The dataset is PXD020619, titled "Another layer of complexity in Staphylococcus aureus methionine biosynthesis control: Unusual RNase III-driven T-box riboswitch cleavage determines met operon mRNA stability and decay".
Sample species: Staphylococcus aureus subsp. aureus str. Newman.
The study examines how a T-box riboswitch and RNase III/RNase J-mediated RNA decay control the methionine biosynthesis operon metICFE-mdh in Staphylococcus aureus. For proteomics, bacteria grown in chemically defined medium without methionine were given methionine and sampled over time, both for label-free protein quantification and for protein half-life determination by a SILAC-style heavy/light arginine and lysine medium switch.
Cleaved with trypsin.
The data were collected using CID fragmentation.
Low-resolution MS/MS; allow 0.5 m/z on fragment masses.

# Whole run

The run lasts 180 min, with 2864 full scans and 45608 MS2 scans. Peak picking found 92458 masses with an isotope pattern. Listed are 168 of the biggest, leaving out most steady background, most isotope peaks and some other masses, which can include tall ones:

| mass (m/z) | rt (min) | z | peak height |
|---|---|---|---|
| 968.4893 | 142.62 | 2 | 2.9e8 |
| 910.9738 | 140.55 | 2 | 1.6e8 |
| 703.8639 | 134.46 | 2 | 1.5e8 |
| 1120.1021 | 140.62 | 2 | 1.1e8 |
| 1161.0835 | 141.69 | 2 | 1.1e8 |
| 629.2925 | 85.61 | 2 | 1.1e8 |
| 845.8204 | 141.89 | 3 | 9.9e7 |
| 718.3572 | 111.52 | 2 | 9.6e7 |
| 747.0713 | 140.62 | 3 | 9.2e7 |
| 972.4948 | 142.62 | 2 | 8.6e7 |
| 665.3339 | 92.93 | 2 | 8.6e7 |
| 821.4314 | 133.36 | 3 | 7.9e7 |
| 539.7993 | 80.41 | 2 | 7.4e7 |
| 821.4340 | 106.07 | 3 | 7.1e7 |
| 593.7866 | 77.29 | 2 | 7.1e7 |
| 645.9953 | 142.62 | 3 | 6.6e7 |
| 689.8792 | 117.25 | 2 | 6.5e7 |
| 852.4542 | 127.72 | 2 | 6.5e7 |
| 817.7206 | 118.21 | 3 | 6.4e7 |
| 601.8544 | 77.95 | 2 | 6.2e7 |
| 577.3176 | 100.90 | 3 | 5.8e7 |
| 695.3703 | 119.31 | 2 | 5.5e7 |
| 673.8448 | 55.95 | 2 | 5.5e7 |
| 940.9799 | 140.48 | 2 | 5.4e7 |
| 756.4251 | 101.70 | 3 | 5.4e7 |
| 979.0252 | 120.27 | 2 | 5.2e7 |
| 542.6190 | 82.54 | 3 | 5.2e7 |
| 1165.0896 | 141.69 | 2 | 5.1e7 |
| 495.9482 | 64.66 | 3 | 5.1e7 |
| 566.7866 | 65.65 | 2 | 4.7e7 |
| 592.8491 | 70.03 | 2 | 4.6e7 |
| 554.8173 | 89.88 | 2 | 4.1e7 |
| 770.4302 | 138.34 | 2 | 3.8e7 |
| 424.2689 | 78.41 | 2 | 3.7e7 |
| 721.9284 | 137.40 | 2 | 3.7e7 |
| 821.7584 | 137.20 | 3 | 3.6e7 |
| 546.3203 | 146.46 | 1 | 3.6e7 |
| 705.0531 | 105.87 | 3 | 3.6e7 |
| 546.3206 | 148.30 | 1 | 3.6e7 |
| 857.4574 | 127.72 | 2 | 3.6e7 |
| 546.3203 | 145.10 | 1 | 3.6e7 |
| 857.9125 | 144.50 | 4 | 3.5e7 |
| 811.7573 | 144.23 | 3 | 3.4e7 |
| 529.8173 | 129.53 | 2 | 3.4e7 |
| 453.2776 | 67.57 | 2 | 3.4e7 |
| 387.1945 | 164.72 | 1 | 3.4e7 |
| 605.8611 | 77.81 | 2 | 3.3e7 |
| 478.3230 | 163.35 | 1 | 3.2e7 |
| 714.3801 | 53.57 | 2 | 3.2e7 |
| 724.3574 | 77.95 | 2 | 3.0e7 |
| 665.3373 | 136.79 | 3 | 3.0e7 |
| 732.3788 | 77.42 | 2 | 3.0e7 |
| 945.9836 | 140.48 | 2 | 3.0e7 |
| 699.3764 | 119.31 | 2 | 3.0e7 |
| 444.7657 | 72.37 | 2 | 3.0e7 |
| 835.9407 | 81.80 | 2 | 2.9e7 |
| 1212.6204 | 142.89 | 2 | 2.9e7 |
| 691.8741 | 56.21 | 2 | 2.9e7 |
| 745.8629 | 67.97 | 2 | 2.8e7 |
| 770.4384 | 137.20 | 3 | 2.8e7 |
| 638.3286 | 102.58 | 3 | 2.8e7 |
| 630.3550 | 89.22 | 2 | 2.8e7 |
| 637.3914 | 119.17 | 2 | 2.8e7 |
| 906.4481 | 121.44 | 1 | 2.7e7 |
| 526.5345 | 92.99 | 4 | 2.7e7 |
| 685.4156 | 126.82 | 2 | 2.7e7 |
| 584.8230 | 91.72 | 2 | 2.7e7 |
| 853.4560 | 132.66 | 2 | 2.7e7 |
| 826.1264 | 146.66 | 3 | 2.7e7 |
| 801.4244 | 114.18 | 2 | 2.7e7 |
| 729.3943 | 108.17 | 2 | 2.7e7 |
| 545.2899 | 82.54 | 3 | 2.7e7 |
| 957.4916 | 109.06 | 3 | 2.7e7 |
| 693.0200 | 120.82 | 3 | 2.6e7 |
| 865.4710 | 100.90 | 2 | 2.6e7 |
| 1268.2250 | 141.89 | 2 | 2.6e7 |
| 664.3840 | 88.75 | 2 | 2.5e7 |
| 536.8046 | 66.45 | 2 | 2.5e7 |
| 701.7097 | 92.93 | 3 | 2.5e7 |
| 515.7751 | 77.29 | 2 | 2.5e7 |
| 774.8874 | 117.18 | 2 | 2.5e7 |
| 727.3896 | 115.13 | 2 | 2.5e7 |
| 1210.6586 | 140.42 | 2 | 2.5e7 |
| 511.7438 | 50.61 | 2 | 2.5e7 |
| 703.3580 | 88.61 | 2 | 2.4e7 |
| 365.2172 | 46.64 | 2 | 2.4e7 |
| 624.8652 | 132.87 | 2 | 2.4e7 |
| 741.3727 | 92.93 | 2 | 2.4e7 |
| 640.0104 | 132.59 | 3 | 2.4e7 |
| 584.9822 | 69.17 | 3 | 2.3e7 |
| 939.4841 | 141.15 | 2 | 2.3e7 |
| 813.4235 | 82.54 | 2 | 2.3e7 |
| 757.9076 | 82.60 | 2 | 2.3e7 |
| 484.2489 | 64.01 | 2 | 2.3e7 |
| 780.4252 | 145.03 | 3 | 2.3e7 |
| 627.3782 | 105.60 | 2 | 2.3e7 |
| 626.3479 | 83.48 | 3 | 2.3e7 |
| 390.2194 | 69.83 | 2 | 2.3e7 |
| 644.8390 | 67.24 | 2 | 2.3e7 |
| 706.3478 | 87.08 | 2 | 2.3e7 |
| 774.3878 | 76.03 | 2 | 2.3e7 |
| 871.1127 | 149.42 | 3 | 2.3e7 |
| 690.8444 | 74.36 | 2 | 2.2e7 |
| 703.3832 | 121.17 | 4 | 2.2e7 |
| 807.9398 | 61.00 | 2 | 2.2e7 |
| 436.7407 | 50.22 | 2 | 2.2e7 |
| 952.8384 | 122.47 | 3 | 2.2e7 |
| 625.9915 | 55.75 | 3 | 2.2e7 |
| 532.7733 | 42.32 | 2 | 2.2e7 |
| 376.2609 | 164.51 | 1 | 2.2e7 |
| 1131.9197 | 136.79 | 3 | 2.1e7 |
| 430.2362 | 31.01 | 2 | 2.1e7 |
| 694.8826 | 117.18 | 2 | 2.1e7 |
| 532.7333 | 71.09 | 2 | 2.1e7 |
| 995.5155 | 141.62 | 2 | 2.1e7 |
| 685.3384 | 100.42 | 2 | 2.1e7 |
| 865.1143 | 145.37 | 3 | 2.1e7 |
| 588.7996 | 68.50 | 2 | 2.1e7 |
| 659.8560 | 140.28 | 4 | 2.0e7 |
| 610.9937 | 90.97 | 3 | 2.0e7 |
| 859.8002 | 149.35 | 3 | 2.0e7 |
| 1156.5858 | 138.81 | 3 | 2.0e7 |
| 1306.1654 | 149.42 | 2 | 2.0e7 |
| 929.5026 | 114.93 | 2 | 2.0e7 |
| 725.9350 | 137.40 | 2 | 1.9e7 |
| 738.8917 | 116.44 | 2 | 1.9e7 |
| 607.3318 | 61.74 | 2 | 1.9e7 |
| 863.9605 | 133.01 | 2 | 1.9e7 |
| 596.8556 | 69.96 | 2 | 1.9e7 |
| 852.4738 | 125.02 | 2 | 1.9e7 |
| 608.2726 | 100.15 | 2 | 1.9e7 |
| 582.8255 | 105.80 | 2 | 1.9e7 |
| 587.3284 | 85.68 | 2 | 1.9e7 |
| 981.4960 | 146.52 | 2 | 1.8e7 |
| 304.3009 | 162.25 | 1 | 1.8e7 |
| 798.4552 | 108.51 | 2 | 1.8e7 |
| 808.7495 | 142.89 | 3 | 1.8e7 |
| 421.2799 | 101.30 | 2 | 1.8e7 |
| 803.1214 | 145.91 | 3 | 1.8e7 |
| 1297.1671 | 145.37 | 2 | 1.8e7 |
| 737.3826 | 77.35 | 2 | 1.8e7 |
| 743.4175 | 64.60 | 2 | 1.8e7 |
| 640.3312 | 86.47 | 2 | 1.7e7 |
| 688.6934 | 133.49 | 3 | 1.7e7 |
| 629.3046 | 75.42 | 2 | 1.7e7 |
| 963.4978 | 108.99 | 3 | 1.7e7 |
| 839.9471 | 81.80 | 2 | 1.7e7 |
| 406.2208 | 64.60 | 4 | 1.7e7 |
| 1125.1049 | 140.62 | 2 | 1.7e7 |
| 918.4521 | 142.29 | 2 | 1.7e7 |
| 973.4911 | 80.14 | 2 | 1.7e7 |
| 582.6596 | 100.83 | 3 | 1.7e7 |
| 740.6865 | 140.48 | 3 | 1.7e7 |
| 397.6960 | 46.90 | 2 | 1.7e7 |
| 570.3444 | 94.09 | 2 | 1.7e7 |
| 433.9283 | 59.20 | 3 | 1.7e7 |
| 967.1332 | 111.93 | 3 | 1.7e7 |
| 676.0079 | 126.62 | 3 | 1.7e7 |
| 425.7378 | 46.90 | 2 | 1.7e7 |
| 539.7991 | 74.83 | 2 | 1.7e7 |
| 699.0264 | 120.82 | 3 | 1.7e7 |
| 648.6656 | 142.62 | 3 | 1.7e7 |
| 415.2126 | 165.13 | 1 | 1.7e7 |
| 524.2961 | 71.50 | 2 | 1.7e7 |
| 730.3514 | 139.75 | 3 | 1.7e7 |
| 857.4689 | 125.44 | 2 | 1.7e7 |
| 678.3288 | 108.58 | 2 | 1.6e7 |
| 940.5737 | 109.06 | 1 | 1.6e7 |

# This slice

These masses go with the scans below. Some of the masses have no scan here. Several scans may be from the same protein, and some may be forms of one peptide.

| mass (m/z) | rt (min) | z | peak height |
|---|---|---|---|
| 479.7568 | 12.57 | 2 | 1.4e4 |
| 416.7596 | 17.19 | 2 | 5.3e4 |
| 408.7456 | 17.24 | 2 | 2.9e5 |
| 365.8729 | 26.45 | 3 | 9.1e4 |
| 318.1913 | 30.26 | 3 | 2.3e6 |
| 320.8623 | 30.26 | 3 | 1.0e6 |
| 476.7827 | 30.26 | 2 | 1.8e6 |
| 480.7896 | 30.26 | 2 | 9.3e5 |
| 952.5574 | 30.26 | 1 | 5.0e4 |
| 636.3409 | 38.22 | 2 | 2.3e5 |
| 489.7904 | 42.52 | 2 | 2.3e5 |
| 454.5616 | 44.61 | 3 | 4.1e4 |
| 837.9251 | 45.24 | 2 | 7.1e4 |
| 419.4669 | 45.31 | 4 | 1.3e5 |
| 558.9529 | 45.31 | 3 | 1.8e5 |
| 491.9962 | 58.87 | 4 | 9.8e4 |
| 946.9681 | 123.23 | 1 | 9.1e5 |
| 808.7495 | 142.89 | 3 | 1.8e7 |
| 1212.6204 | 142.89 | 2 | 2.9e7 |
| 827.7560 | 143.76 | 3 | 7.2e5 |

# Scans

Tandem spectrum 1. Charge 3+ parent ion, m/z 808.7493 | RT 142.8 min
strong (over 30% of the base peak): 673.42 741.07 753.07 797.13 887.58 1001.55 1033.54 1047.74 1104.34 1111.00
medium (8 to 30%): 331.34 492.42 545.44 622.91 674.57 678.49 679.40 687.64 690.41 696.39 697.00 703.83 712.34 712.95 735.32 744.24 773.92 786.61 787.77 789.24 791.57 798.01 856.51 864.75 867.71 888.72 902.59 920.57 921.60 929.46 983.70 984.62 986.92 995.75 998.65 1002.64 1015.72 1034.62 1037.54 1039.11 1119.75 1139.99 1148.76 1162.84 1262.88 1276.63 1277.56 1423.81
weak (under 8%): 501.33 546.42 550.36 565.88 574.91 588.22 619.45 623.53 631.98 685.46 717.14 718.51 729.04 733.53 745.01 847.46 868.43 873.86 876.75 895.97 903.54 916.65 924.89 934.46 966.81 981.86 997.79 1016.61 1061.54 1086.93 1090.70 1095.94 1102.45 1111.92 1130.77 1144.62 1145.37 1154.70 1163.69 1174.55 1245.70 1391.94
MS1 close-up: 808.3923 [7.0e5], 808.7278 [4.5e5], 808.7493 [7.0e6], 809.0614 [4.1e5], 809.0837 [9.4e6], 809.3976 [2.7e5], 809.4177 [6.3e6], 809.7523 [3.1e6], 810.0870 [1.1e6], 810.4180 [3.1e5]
Peak annotations: 331.34 is y3; 545.44 is y5; 673.42 is y6; 786.61 is y7; 887.58 is y8; 1001.55 is y9; 501.33 is y9^2; 1148.76 is y10; 574.91 is y10^2; 1262.88 is y11; 631.98 is y11^2; 1391.94 is y12; 696.39 is y12^2; 753.07 is y13^2; 995.75 is y17^2; 1119.75 is y19^2; 550.36 is b5; 679.40 is b6; 920.57 is b8; 1033.54 is b9; 1276.63 is b11; 1423.81 is b12; 712.34 is b12^2; 1047.74 is b18^2; 1104.34 is b19^2; 1139.99 is b20^2; 983.70 is y9-18; 1144.62 is b10-18; 867.71 is b15-18^2; 546.42 is y5 13C; 674.57 is y6 13C; 787.77 is y7 13C; 888.72 is y8 13C; 921.60 is b8 13C; 1002.64 is y9 13C; 1034.62 is b9 13C; 1277.56 is b11 13C
Top hit: VSFTDEQLIENFNTLQDVLAK
Conf.: secure, 99%
Could also be: none

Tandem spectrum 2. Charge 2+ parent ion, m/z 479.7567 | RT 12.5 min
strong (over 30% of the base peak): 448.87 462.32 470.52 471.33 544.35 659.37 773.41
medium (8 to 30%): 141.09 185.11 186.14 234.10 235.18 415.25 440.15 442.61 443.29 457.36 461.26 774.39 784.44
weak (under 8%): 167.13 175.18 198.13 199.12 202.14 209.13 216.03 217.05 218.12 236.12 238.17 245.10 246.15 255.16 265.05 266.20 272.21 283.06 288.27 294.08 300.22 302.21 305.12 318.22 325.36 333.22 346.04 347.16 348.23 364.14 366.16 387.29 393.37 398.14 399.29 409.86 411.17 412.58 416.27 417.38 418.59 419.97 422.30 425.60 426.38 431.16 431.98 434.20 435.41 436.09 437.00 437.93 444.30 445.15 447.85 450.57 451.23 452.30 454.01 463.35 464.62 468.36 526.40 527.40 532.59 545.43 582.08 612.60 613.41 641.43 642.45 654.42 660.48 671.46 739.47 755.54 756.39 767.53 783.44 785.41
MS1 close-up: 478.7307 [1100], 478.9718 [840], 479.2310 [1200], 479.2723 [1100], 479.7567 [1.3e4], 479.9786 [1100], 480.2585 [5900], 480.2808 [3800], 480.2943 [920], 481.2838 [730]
Peak annotations: 175.18 is y1; 288.27 is y2; 416.27 is y3; 544.35 is y4; 659.37 is y5; 773.41 is y6; 186.14 is b1; 300.22 is b2; 415.25 is b3; 784.44 is b6; 398.14 is b3-17; 470.52 is p-18^2; 545.43 is y4 13C; 660.48 is y5 13C; 774.39 is y6 13C; 785.41 is b6 13C
Top hit: [Carbamidomethyl]-KNDQQIR
Conf.: favoured, 75%
Could also be: K[Carbamidomethyl]NDQQIR (outside chance, 15%)
The peaks do not settle the modification site.

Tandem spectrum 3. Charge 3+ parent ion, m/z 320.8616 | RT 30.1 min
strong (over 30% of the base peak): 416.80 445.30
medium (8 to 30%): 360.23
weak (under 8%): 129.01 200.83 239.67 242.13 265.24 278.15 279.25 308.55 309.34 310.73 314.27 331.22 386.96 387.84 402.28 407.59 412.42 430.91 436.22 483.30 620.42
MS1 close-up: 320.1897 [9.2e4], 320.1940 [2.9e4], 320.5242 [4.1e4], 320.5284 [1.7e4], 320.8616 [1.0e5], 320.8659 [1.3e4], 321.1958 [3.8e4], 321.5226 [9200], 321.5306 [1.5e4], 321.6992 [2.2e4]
Peak annotations: 483.30 is y5; 620.42 is y6; 310.73 is y6^2; 360.23 is y7^2; 416.80 is y8^2; 445.30 is y9^2; 129.01 is b2; 239.67 is b5^2; 436.22 is y9-18^2
Top hit: AGIVHASIGK[Label:13C(6)15N(2)]
Conf.: secure, 99%
Could also be: none

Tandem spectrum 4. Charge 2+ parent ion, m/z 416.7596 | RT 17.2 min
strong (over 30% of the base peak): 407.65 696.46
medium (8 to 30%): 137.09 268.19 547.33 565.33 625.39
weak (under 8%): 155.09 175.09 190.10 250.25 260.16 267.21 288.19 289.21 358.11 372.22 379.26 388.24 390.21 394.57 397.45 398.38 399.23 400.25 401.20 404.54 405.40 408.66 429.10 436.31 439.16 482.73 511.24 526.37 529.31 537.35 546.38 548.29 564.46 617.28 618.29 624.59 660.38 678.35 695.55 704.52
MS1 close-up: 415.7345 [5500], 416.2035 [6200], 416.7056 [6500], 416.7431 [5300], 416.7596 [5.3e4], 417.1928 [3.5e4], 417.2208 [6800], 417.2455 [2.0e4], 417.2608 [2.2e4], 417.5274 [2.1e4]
Peak annotations: 155.09 is y1; 268.19 is y2; 397.45 is y3; 526.37 is y4; 625.39 is y5; 696.46 is y6; 565.33 is b5; 137.09 is y1-18; 250.25 is y2-18; 547.33 is b5-18; 660.38 is b6-18; 407.65 is p-18^2
Top hit: K[Label:13C(6)15N(2)]AVEEIK[Label:13C(6)15N(2)]
Conf.: secure, 99%
Could also be: none

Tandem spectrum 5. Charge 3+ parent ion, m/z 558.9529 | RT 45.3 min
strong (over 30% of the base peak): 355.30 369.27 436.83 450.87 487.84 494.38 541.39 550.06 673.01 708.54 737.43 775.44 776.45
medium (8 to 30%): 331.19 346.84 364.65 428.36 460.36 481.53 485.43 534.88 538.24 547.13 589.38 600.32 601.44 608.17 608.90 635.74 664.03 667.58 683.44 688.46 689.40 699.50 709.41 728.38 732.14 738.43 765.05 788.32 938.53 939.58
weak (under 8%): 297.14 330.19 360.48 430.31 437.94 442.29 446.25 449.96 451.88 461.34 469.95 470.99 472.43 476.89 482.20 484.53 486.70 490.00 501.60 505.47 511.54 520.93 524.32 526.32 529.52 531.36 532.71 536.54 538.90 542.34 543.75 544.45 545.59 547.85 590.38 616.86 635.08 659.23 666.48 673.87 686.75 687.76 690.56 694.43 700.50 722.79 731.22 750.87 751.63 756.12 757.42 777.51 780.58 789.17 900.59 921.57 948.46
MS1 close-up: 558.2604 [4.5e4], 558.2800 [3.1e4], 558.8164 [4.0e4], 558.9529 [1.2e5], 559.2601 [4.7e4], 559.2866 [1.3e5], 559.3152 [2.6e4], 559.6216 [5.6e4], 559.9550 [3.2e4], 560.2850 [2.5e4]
Peak annotations: 331.19 is y3; 460.36 is y4; 589.38 is y5; 688.46 is y6; 775.44 is y7; 938.53 is y8; 538.24 is y9^2; 487.84 is y12^3; 788.32 is y13^2; 600.32 is b5; 737.43 is b6; 369.27 is b6^2; 450.87 is b7^2; 494.38 is b8^2; 673.01 is b11^2; 708.54 is b12^2; 765.05 is b13^2; 485.43 is b8-18^2; 534.88 is b9-18^2; 664.03 is b11-18^2; 699.50 is b12-18^2; 461.34 is y4 13C; 590.38 is y5 13C; 601.44 is b5 13C; 689.40 is y6 13C; 738.43 is b6 13C; 776.45 is y7 13C; 939.58 is y8 13C
Top hit: VDRTQHYSVEEAIK
Conf.: secure, 99%
Could also be: none

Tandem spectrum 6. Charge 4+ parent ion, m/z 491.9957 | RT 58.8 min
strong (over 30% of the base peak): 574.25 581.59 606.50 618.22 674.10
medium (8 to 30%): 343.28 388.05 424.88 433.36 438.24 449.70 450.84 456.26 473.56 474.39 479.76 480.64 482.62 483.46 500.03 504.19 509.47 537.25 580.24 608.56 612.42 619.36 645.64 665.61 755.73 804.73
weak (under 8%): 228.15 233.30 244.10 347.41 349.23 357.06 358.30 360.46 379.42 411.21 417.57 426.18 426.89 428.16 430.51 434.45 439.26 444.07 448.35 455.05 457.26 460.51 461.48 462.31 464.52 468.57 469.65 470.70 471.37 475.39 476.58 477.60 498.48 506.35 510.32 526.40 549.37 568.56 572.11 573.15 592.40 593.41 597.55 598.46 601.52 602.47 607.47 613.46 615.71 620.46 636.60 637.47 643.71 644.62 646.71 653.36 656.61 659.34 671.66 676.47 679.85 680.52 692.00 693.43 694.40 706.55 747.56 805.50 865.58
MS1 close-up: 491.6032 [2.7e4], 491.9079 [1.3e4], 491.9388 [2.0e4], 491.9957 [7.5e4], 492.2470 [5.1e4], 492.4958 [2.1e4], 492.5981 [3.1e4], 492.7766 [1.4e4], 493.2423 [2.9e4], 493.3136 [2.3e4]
Peak annotations: 343.28 is y3; 471.37 is y4; 608.56 is y5; 500.03 is y8^2; 581.59 is y9^2; 388.05 is y9^3; 645.64 is y10^2; 674.10 is y11^2; 449.70 is y11^3; 755.73 is y12^2; 504.19 is y12^3; 537.25 is y13^3; 580.24 is y14^3; 618.22 is y15^3; 456.26 is b4; 676.47 is b6; 574.25 is b14^3; 438.24 is b4-18; 457.26 is b4 13C
Top hit: INEVYGQYFNEHKPAR
Conf.: secure, 99%
Could also be: none

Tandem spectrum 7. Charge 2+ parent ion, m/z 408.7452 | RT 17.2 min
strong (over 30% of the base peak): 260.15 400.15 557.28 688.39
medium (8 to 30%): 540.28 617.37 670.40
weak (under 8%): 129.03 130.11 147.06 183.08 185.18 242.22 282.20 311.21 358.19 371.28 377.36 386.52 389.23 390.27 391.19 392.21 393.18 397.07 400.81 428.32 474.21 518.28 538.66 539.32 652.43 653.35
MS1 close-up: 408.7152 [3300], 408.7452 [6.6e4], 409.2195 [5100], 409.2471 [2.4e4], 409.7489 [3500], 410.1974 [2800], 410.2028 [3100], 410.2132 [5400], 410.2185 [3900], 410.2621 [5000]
Peak annotations: 147.06 is y1; 260.15 is y2; 389.23 is y3; 518.28 is y4; 617.37 is y5; 688.39 is y6; 557.28 is b5; 670.40 is b6; 129.03 is y1-18; 242.22 is y2-18; 539.32 is b5-18; 540.28 is b5-17; 400.15 is p-18^2
Top hit: KAVEEIK
Conf.: secure, 99%
Could also be: none

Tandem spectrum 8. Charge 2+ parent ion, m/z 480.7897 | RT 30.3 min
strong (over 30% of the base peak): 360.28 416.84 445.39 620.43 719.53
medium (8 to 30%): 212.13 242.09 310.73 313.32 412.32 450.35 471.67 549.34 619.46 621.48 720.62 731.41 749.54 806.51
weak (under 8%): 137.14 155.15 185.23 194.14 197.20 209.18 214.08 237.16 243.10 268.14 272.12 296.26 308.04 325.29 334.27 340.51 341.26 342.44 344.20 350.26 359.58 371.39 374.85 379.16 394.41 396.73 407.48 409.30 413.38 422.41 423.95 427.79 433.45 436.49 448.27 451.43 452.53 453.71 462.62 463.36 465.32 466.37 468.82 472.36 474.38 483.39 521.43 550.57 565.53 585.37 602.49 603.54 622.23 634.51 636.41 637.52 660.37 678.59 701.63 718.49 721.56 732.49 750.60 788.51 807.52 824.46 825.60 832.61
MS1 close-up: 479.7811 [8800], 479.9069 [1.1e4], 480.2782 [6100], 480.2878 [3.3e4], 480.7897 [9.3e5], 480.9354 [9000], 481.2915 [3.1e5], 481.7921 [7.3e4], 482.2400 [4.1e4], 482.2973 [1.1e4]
The same neutral mass as scan 3, at another charge and at about the same time. The peaks in common include scan 3's y6, y6^2, y7^2, y8^2 and y9^2.
Peak annotations: 155.15 is y1; 212.13 is y2; 325.29 is y3; 412.32 is y4; 620.43 is y6; 310.73 is y6^2; 719.53 is y7; 360.28 is y7^2; 832.61 is y8; 416.84 is y8^2; 445.39 is y9^2; 341.26 is b4; 549.34 is b6; 636.41 is b7; 749.54 is b8; 806.51 is b9; 194.14 is y2-18; 465.32 is y5-18; 602.49 is y6-18; 731.41 is b8-18; 788.51 is b9-18; 313.32 is a4; 450.35 is a5; 521.43 is a6; 242.09 is b3 or y5^2; 471.67 is p-18^2; 413.38 is y4 13C; 603.54 is y6-18 13C; 621.48 is y6 13C; 637.52 is b7 13C; 720.62 is y7 13C; 732.49 is b8-18 13C; 750.60 is b8 13C; 807.52 is b9 13C
Top hit: AGIVHASIGK[Label:13C(6)15N(2)]
Conf.: secure, 99%
Could also be: none

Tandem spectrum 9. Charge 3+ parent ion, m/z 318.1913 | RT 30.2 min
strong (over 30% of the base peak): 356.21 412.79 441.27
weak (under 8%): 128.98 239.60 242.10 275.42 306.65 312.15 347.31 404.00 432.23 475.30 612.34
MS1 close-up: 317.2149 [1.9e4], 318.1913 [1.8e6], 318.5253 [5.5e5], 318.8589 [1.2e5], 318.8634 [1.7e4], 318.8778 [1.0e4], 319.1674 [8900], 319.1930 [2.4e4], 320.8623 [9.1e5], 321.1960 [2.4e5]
Relative to scan 3, the neutral mass is about 8.01 Da lighter. The peaks in common include scan 3's b2 and b5^2. Moved by the same mass, divided by the ion's charge: that scan's y5 to 475.30, y6 to 612.34, y6^2 to 306.65, y7^2 to 356.21, y8^2 to 412.79.
Peak annotations: 475.30 is y5; 612.34 is y6; 306.65 is y6^2; 356.21 is y7^2; 412.79 is y8^2; 441.27 is y9^2; 128.98 is b2; 242.10 is b3; 239.60 is b5^2; 432.23 is y9-18^2
Top hit: AGIVHASIGK
Conf.: secure, 99%
Could also be: none

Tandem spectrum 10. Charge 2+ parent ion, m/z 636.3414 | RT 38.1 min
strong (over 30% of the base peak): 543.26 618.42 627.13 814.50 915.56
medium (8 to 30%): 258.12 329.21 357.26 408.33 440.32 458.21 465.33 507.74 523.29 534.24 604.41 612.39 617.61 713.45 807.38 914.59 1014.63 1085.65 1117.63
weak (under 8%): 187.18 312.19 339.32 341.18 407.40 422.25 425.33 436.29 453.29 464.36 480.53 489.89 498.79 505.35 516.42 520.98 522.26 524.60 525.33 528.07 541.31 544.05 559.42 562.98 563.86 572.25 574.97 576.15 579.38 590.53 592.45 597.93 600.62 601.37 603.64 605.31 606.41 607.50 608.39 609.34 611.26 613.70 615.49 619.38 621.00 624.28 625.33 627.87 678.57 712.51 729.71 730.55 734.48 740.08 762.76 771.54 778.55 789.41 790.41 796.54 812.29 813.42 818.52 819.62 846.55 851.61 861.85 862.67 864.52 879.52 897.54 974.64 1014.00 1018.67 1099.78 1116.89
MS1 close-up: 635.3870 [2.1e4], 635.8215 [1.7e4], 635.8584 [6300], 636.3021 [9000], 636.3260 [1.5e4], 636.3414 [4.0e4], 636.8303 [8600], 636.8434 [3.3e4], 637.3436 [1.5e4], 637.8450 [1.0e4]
Peak annotations: 408.33 is y4; 465.33 is y5; 612.39 is y6; 713.45 is y7; 814.50 is y8; 915.56 is y9; 1014.63 is y10; 507.74 is y10^2; 1085.65 is y11; 543.26 is y11^2; 187.18 is b2; 258.12 is b3; 357.26 is b4; 559.42 is b6; 807.38 is b8; 864.52 is b9; 1018.67 is b11; 1117.63 is b12; 897.54 is y9-18; 440.32 is b5-18; 541.31 is b6-18; 789.41 is b8-18; 846.55 is b9-18; 329.21 is a4; 458.21 is b5 or y9^2; 627.13 is p-18^2; 790.41 is b8-18 13C
Top hit: SVAVTTTM[Oxidation]GPGVK[Label:13C(6)15N(2)]
Conf.: secure, 99%
Could also be: none

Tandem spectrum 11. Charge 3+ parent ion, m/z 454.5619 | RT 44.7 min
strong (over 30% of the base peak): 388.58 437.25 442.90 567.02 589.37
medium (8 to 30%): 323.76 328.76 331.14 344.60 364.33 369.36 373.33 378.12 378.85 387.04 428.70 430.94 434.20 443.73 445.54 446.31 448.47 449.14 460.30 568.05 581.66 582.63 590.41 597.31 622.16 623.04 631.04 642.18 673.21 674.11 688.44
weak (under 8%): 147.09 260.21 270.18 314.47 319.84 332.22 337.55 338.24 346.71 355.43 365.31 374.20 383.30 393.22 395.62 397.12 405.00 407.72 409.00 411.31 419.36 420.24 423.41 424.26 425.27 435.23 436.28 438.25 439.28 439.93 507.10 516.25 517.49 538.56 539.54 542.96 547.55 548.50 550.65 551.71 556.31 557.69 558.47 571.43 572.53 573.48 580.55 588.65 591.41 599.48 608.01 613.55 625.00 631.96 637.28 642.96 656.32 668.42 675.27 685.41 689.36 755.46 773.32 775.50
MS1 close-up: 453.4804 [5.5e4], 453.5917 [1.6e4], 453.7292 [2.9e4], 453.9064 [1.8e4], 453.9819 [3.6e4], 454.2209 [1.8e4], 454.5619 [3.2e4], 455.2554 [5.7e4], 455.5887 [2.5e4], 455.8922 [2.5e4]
Relative to scan 5, this peptide measures about 313.17 Da lighter. Shared peaks include that scan's y3, y4, y5, y6 and y7. Shifted by that mass: that scan's b6 to 424.26 (b3 here).
Peak annotations: 147.09 is y1; 260.21 is y2; 331.14 is y3; 460.30 is y4; 589.37 is y5; 688.44 is y6; 344.60 is y6^2; 775.50 is y7; 388.58 is y7^2; 567.02 is y9^2; 631.04 is y10^2; 424.26 is b3; 773.32 is b6; 328.76 is b5-18^2; 442.90 is b7-18^2; 590.41 is y5 13C; 689.36 is y6 13C
Top hit: TQH[Carbamidomethyl]YSVEEAIK
Conf.: favoured, 65%
Could also be: [Carbamidomethyl]-TQHYSVEEAIK (outside chance, 10%)
The peaks do not settle the modification site.

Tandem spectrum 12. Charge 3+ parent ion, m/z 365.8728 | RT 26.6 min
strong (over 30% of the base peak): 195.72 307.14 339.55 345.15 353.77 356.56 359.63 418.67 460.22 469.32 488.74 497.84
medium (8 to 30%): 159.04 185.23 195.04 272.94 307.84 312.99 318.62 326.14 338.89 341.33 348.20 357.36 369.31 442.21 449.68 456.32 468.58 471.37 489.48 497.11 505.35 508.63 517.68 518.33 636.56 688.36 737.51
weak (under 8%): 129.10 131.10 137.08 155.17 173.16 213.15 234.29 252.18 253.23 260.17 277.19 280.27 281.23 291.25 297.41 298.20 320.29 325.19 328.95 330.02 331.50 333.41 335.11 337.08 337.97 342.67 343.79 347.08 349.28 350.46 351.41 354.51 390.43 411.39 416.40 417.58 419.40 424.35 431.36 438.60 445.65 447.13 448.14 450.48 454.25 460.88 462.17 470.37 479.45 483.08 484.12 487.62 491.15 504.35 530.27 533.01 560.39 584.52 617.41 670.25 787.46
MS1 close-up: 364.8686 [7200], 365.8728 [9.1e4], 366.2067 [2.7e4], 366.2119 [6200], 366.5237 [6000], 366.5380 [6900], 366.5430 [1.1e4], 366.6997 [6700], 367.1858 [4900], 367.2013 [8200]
Peak annotations: 155.17 is y1; 291.25 is y2; 390.43 is y3; 195.72 is y3^2; 505.35 is y4; 636.56 is y5; 318.62 is y5^2; 737.51 is y6; 369.31 is y6^2; 418.67 is y7^2; 469.32 is y8^2; 497.84 is y9^2; 159.04 is b2; 260.17 is b3; 460.22 is b5; 353.77 is b7^2; 471.37 is b9^2; 442.21 is b5-18
Top hit: TGTVTMDVK[Label:13C(6)15N(2)]K[Label:13C(6)15N(2)]
Conf.: secure, 99%
Could also be: none

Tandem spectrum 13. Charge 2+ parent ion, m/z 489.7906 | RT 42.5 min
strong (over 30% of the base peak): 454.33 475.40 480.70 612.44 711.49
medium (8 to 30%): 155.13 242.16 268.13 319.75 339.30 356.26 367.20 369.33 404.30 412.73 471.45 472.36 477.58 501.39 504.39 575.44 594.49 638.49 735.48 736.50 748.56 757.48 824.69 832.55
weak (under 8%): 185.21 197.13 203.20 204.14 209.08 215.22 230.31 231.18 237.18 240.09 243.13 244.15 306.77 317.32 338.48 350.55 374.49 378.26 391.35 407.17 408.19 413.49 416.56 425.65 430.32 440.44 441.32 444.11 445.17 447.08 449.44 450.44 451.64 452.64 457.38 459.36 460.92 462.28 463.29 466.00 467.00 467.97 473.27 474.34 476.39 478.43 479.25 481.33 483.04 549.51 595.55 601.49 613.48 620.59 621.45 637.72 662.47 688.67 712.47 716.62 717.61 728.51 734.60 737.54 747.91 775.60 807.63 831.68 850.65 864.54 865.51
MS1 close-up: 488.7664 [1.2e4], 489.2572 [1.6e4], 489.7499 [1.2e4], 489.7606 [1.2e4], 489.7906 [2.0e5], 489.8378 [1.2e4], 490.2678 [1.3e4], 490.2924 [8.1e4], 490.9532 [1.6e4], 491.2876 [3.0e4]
Relative to scan 9, this peptide measures about 26.01 Da heavier. Recurring here: that scan's y5, y6 and y7^2. Shifted by that mass: that scan's b2 to 155.13, b3 to 268.13.
Peak annotations: 204.14 is y2; 317.32 is y3; 404.30 is y4; 475.40 is y5; 612.44 is y6; 711.49 is y7; 356.26 is y7^2; 824.69 is y8; 155.13 is b2; 268.13 is b3; 367.20 is b4; 504.39 is b5; 575.44 is b6; 662.47 is b7; 775.60 is b8; 832.55 is b9; 457.38 is y5-18; 594.49 is y6-18; 864.54 is y9-17; 757.48 is b8-18; 339.30 is a4; 480.70 is p-18^2; 595.55 is y6-18 13C; 613.48 is y6 13C; 712.47 is y7 13C; 865.51 is y9-17 13C
Top hit: [Delta:H(2)C(2)]-AGIVHASIGK
Conf.: favoured, 75%
Could also be: none

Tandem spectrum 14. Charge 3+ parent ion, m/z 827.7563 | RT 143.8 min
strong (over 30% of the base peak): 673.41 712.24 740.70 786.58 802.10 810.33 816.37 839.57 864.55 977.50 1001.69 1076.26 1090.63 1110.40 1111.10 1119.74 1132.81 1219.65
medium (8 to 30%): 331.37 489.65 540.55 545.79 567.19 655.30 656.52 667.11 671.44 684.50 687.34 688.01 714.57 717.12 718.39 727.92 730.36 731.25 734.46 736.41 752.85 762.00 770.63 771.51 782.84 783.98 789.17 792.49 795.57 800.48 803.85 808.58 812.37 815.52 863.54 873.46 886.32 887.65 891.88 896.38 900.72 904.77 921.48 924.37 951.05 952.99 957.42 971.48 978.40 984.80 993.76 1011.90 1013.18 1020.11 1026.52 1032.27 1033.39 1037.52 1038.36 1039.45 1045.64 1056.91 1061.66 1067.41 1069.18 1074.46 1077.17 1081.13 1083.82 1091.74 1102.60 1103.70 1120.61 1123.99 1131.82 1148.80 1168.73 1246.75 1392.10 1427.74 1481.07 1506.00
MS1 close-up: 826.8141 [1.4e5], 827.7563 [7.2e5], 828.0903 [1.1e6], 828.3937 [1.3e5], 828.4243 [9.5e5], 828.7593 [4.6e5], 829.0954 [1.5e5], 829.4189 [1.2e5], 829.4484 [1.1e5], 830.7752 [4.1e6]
Against scan 1, the neutral mass is about 57.02 Da heavier. The peaks in common include that scan's y3, y6, y7, y8, y9, y10 and y19^2. Moved by the same mass, divided by the ion's charge: that scan's b6 to 736.41, b8 to 977.50, b9 to 1090.63, b12^2 to 740.70, b18^2 to 1076.26.
Peak annotations: 331.37 is y3; 673.41 is y6; 786.58 is y7; 887.65 is y8; 1001.69 is y9; 1148.80 is y10; 1119.74 is y19^2; 736.41 is b6; 864.55 is b7; 977.50 is b8; 1090.63 is b9; 1219.65 is b10; 740.70 is b12^2; 1026.52 is b17^2; 1076.26 is b18^2; 1132.81 is b19^2; 718.39 is b6-18; 789.17 is b13-18^2; 839.57 is b14-18^2; 978.40 is b8 13C; 1091.74 is b9 13C
Top hit: [Carbamidomethyl]-VSFTDEQLIENFNTLQDVLAK
Conf.: uncertain, 55%
Could also be: none

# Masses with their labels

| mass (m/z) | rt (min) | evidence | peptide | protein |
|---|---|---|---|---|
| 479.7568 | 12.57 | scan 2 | [Carbamidomethyl]-KNDQQIR (site uncertain) | rplA |
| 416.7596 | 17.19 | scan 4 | K[Label:13C(6)15N(2)]AVEEIK[Label:13C(6)15N(2)] | rplA |
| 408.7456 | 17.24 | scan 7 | KAVEEIK | rplA |
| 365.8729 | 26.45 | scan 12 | TGTVTMDVK[Label:13C(6)15N(2)]K[Label:13C(6)15N(2)] | rplA |
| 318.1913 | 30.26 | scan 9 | AGIVHASIGK | rplA |
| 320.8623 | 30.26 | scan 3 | AGIVHASIGK[Label:13C(6)15N(2)] | rplA |
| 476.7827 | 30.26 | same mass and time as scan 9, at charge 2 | AGIVHASIGK | rplA |
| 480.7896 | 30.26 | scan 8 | AGIVHASIGK[Label:13C(6)15N(2)] | rplA |
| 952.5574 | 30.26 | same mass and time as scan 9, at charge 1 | AGIVHASIGK | rplA |
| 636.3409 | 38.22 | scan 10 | SVAVTTTM[Oxidation]GPGVK[Label:13C(6)15N(2)] | rplA |
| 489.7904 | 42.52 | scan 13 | [Delta:H(2)C(2)]-AGIVHASIGK (uncertain) | rplA, if the peptide is right |
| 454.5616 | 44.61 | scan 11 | TQH[Carbamidomethyl]YSVEEAIK (uncertain) | rplA, if the peptide is right |
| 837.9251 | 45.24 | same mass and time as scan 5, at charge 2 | VDRTQHYSVEEAIK | rplA |
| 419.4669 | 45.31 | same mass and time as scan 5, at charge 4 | VDRTQHYSVEEAIK | rplA |
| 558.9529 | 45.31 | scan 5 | VDRTQHYSVEEAIK | rplA |
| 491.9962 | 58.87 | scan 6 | INEVYGQYFNEHKPAR | Uncharacterized protein (A0A0H3K748) |
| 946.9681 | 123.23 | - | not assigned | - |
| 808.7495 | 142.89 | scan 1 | VSFTDEQLIENFNTLQDVLAK | rplA |
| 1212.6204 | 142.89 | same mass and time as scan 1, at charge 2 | VSFTDEQLIENFNTLQDVLAK | rplA |
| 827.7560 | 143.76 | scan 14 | [Carbamidomethyl]-VSFTDEQLIENFNTLQDVLAK (uncertain) | rplA, if the peptide is right |

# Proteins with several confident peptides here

- Scans 1, 2, 3, 4, 5, 7, 8, 9, 10 and 12: 7 peptides of Large ribosomal subunit protein uL1 (rplA, A6QEJ0). These scans cover residues 15-28, 54-60, 142-157, 168-198 and 211-223 of its 230 residues. Scans 11, 13 and 14 may belong here too.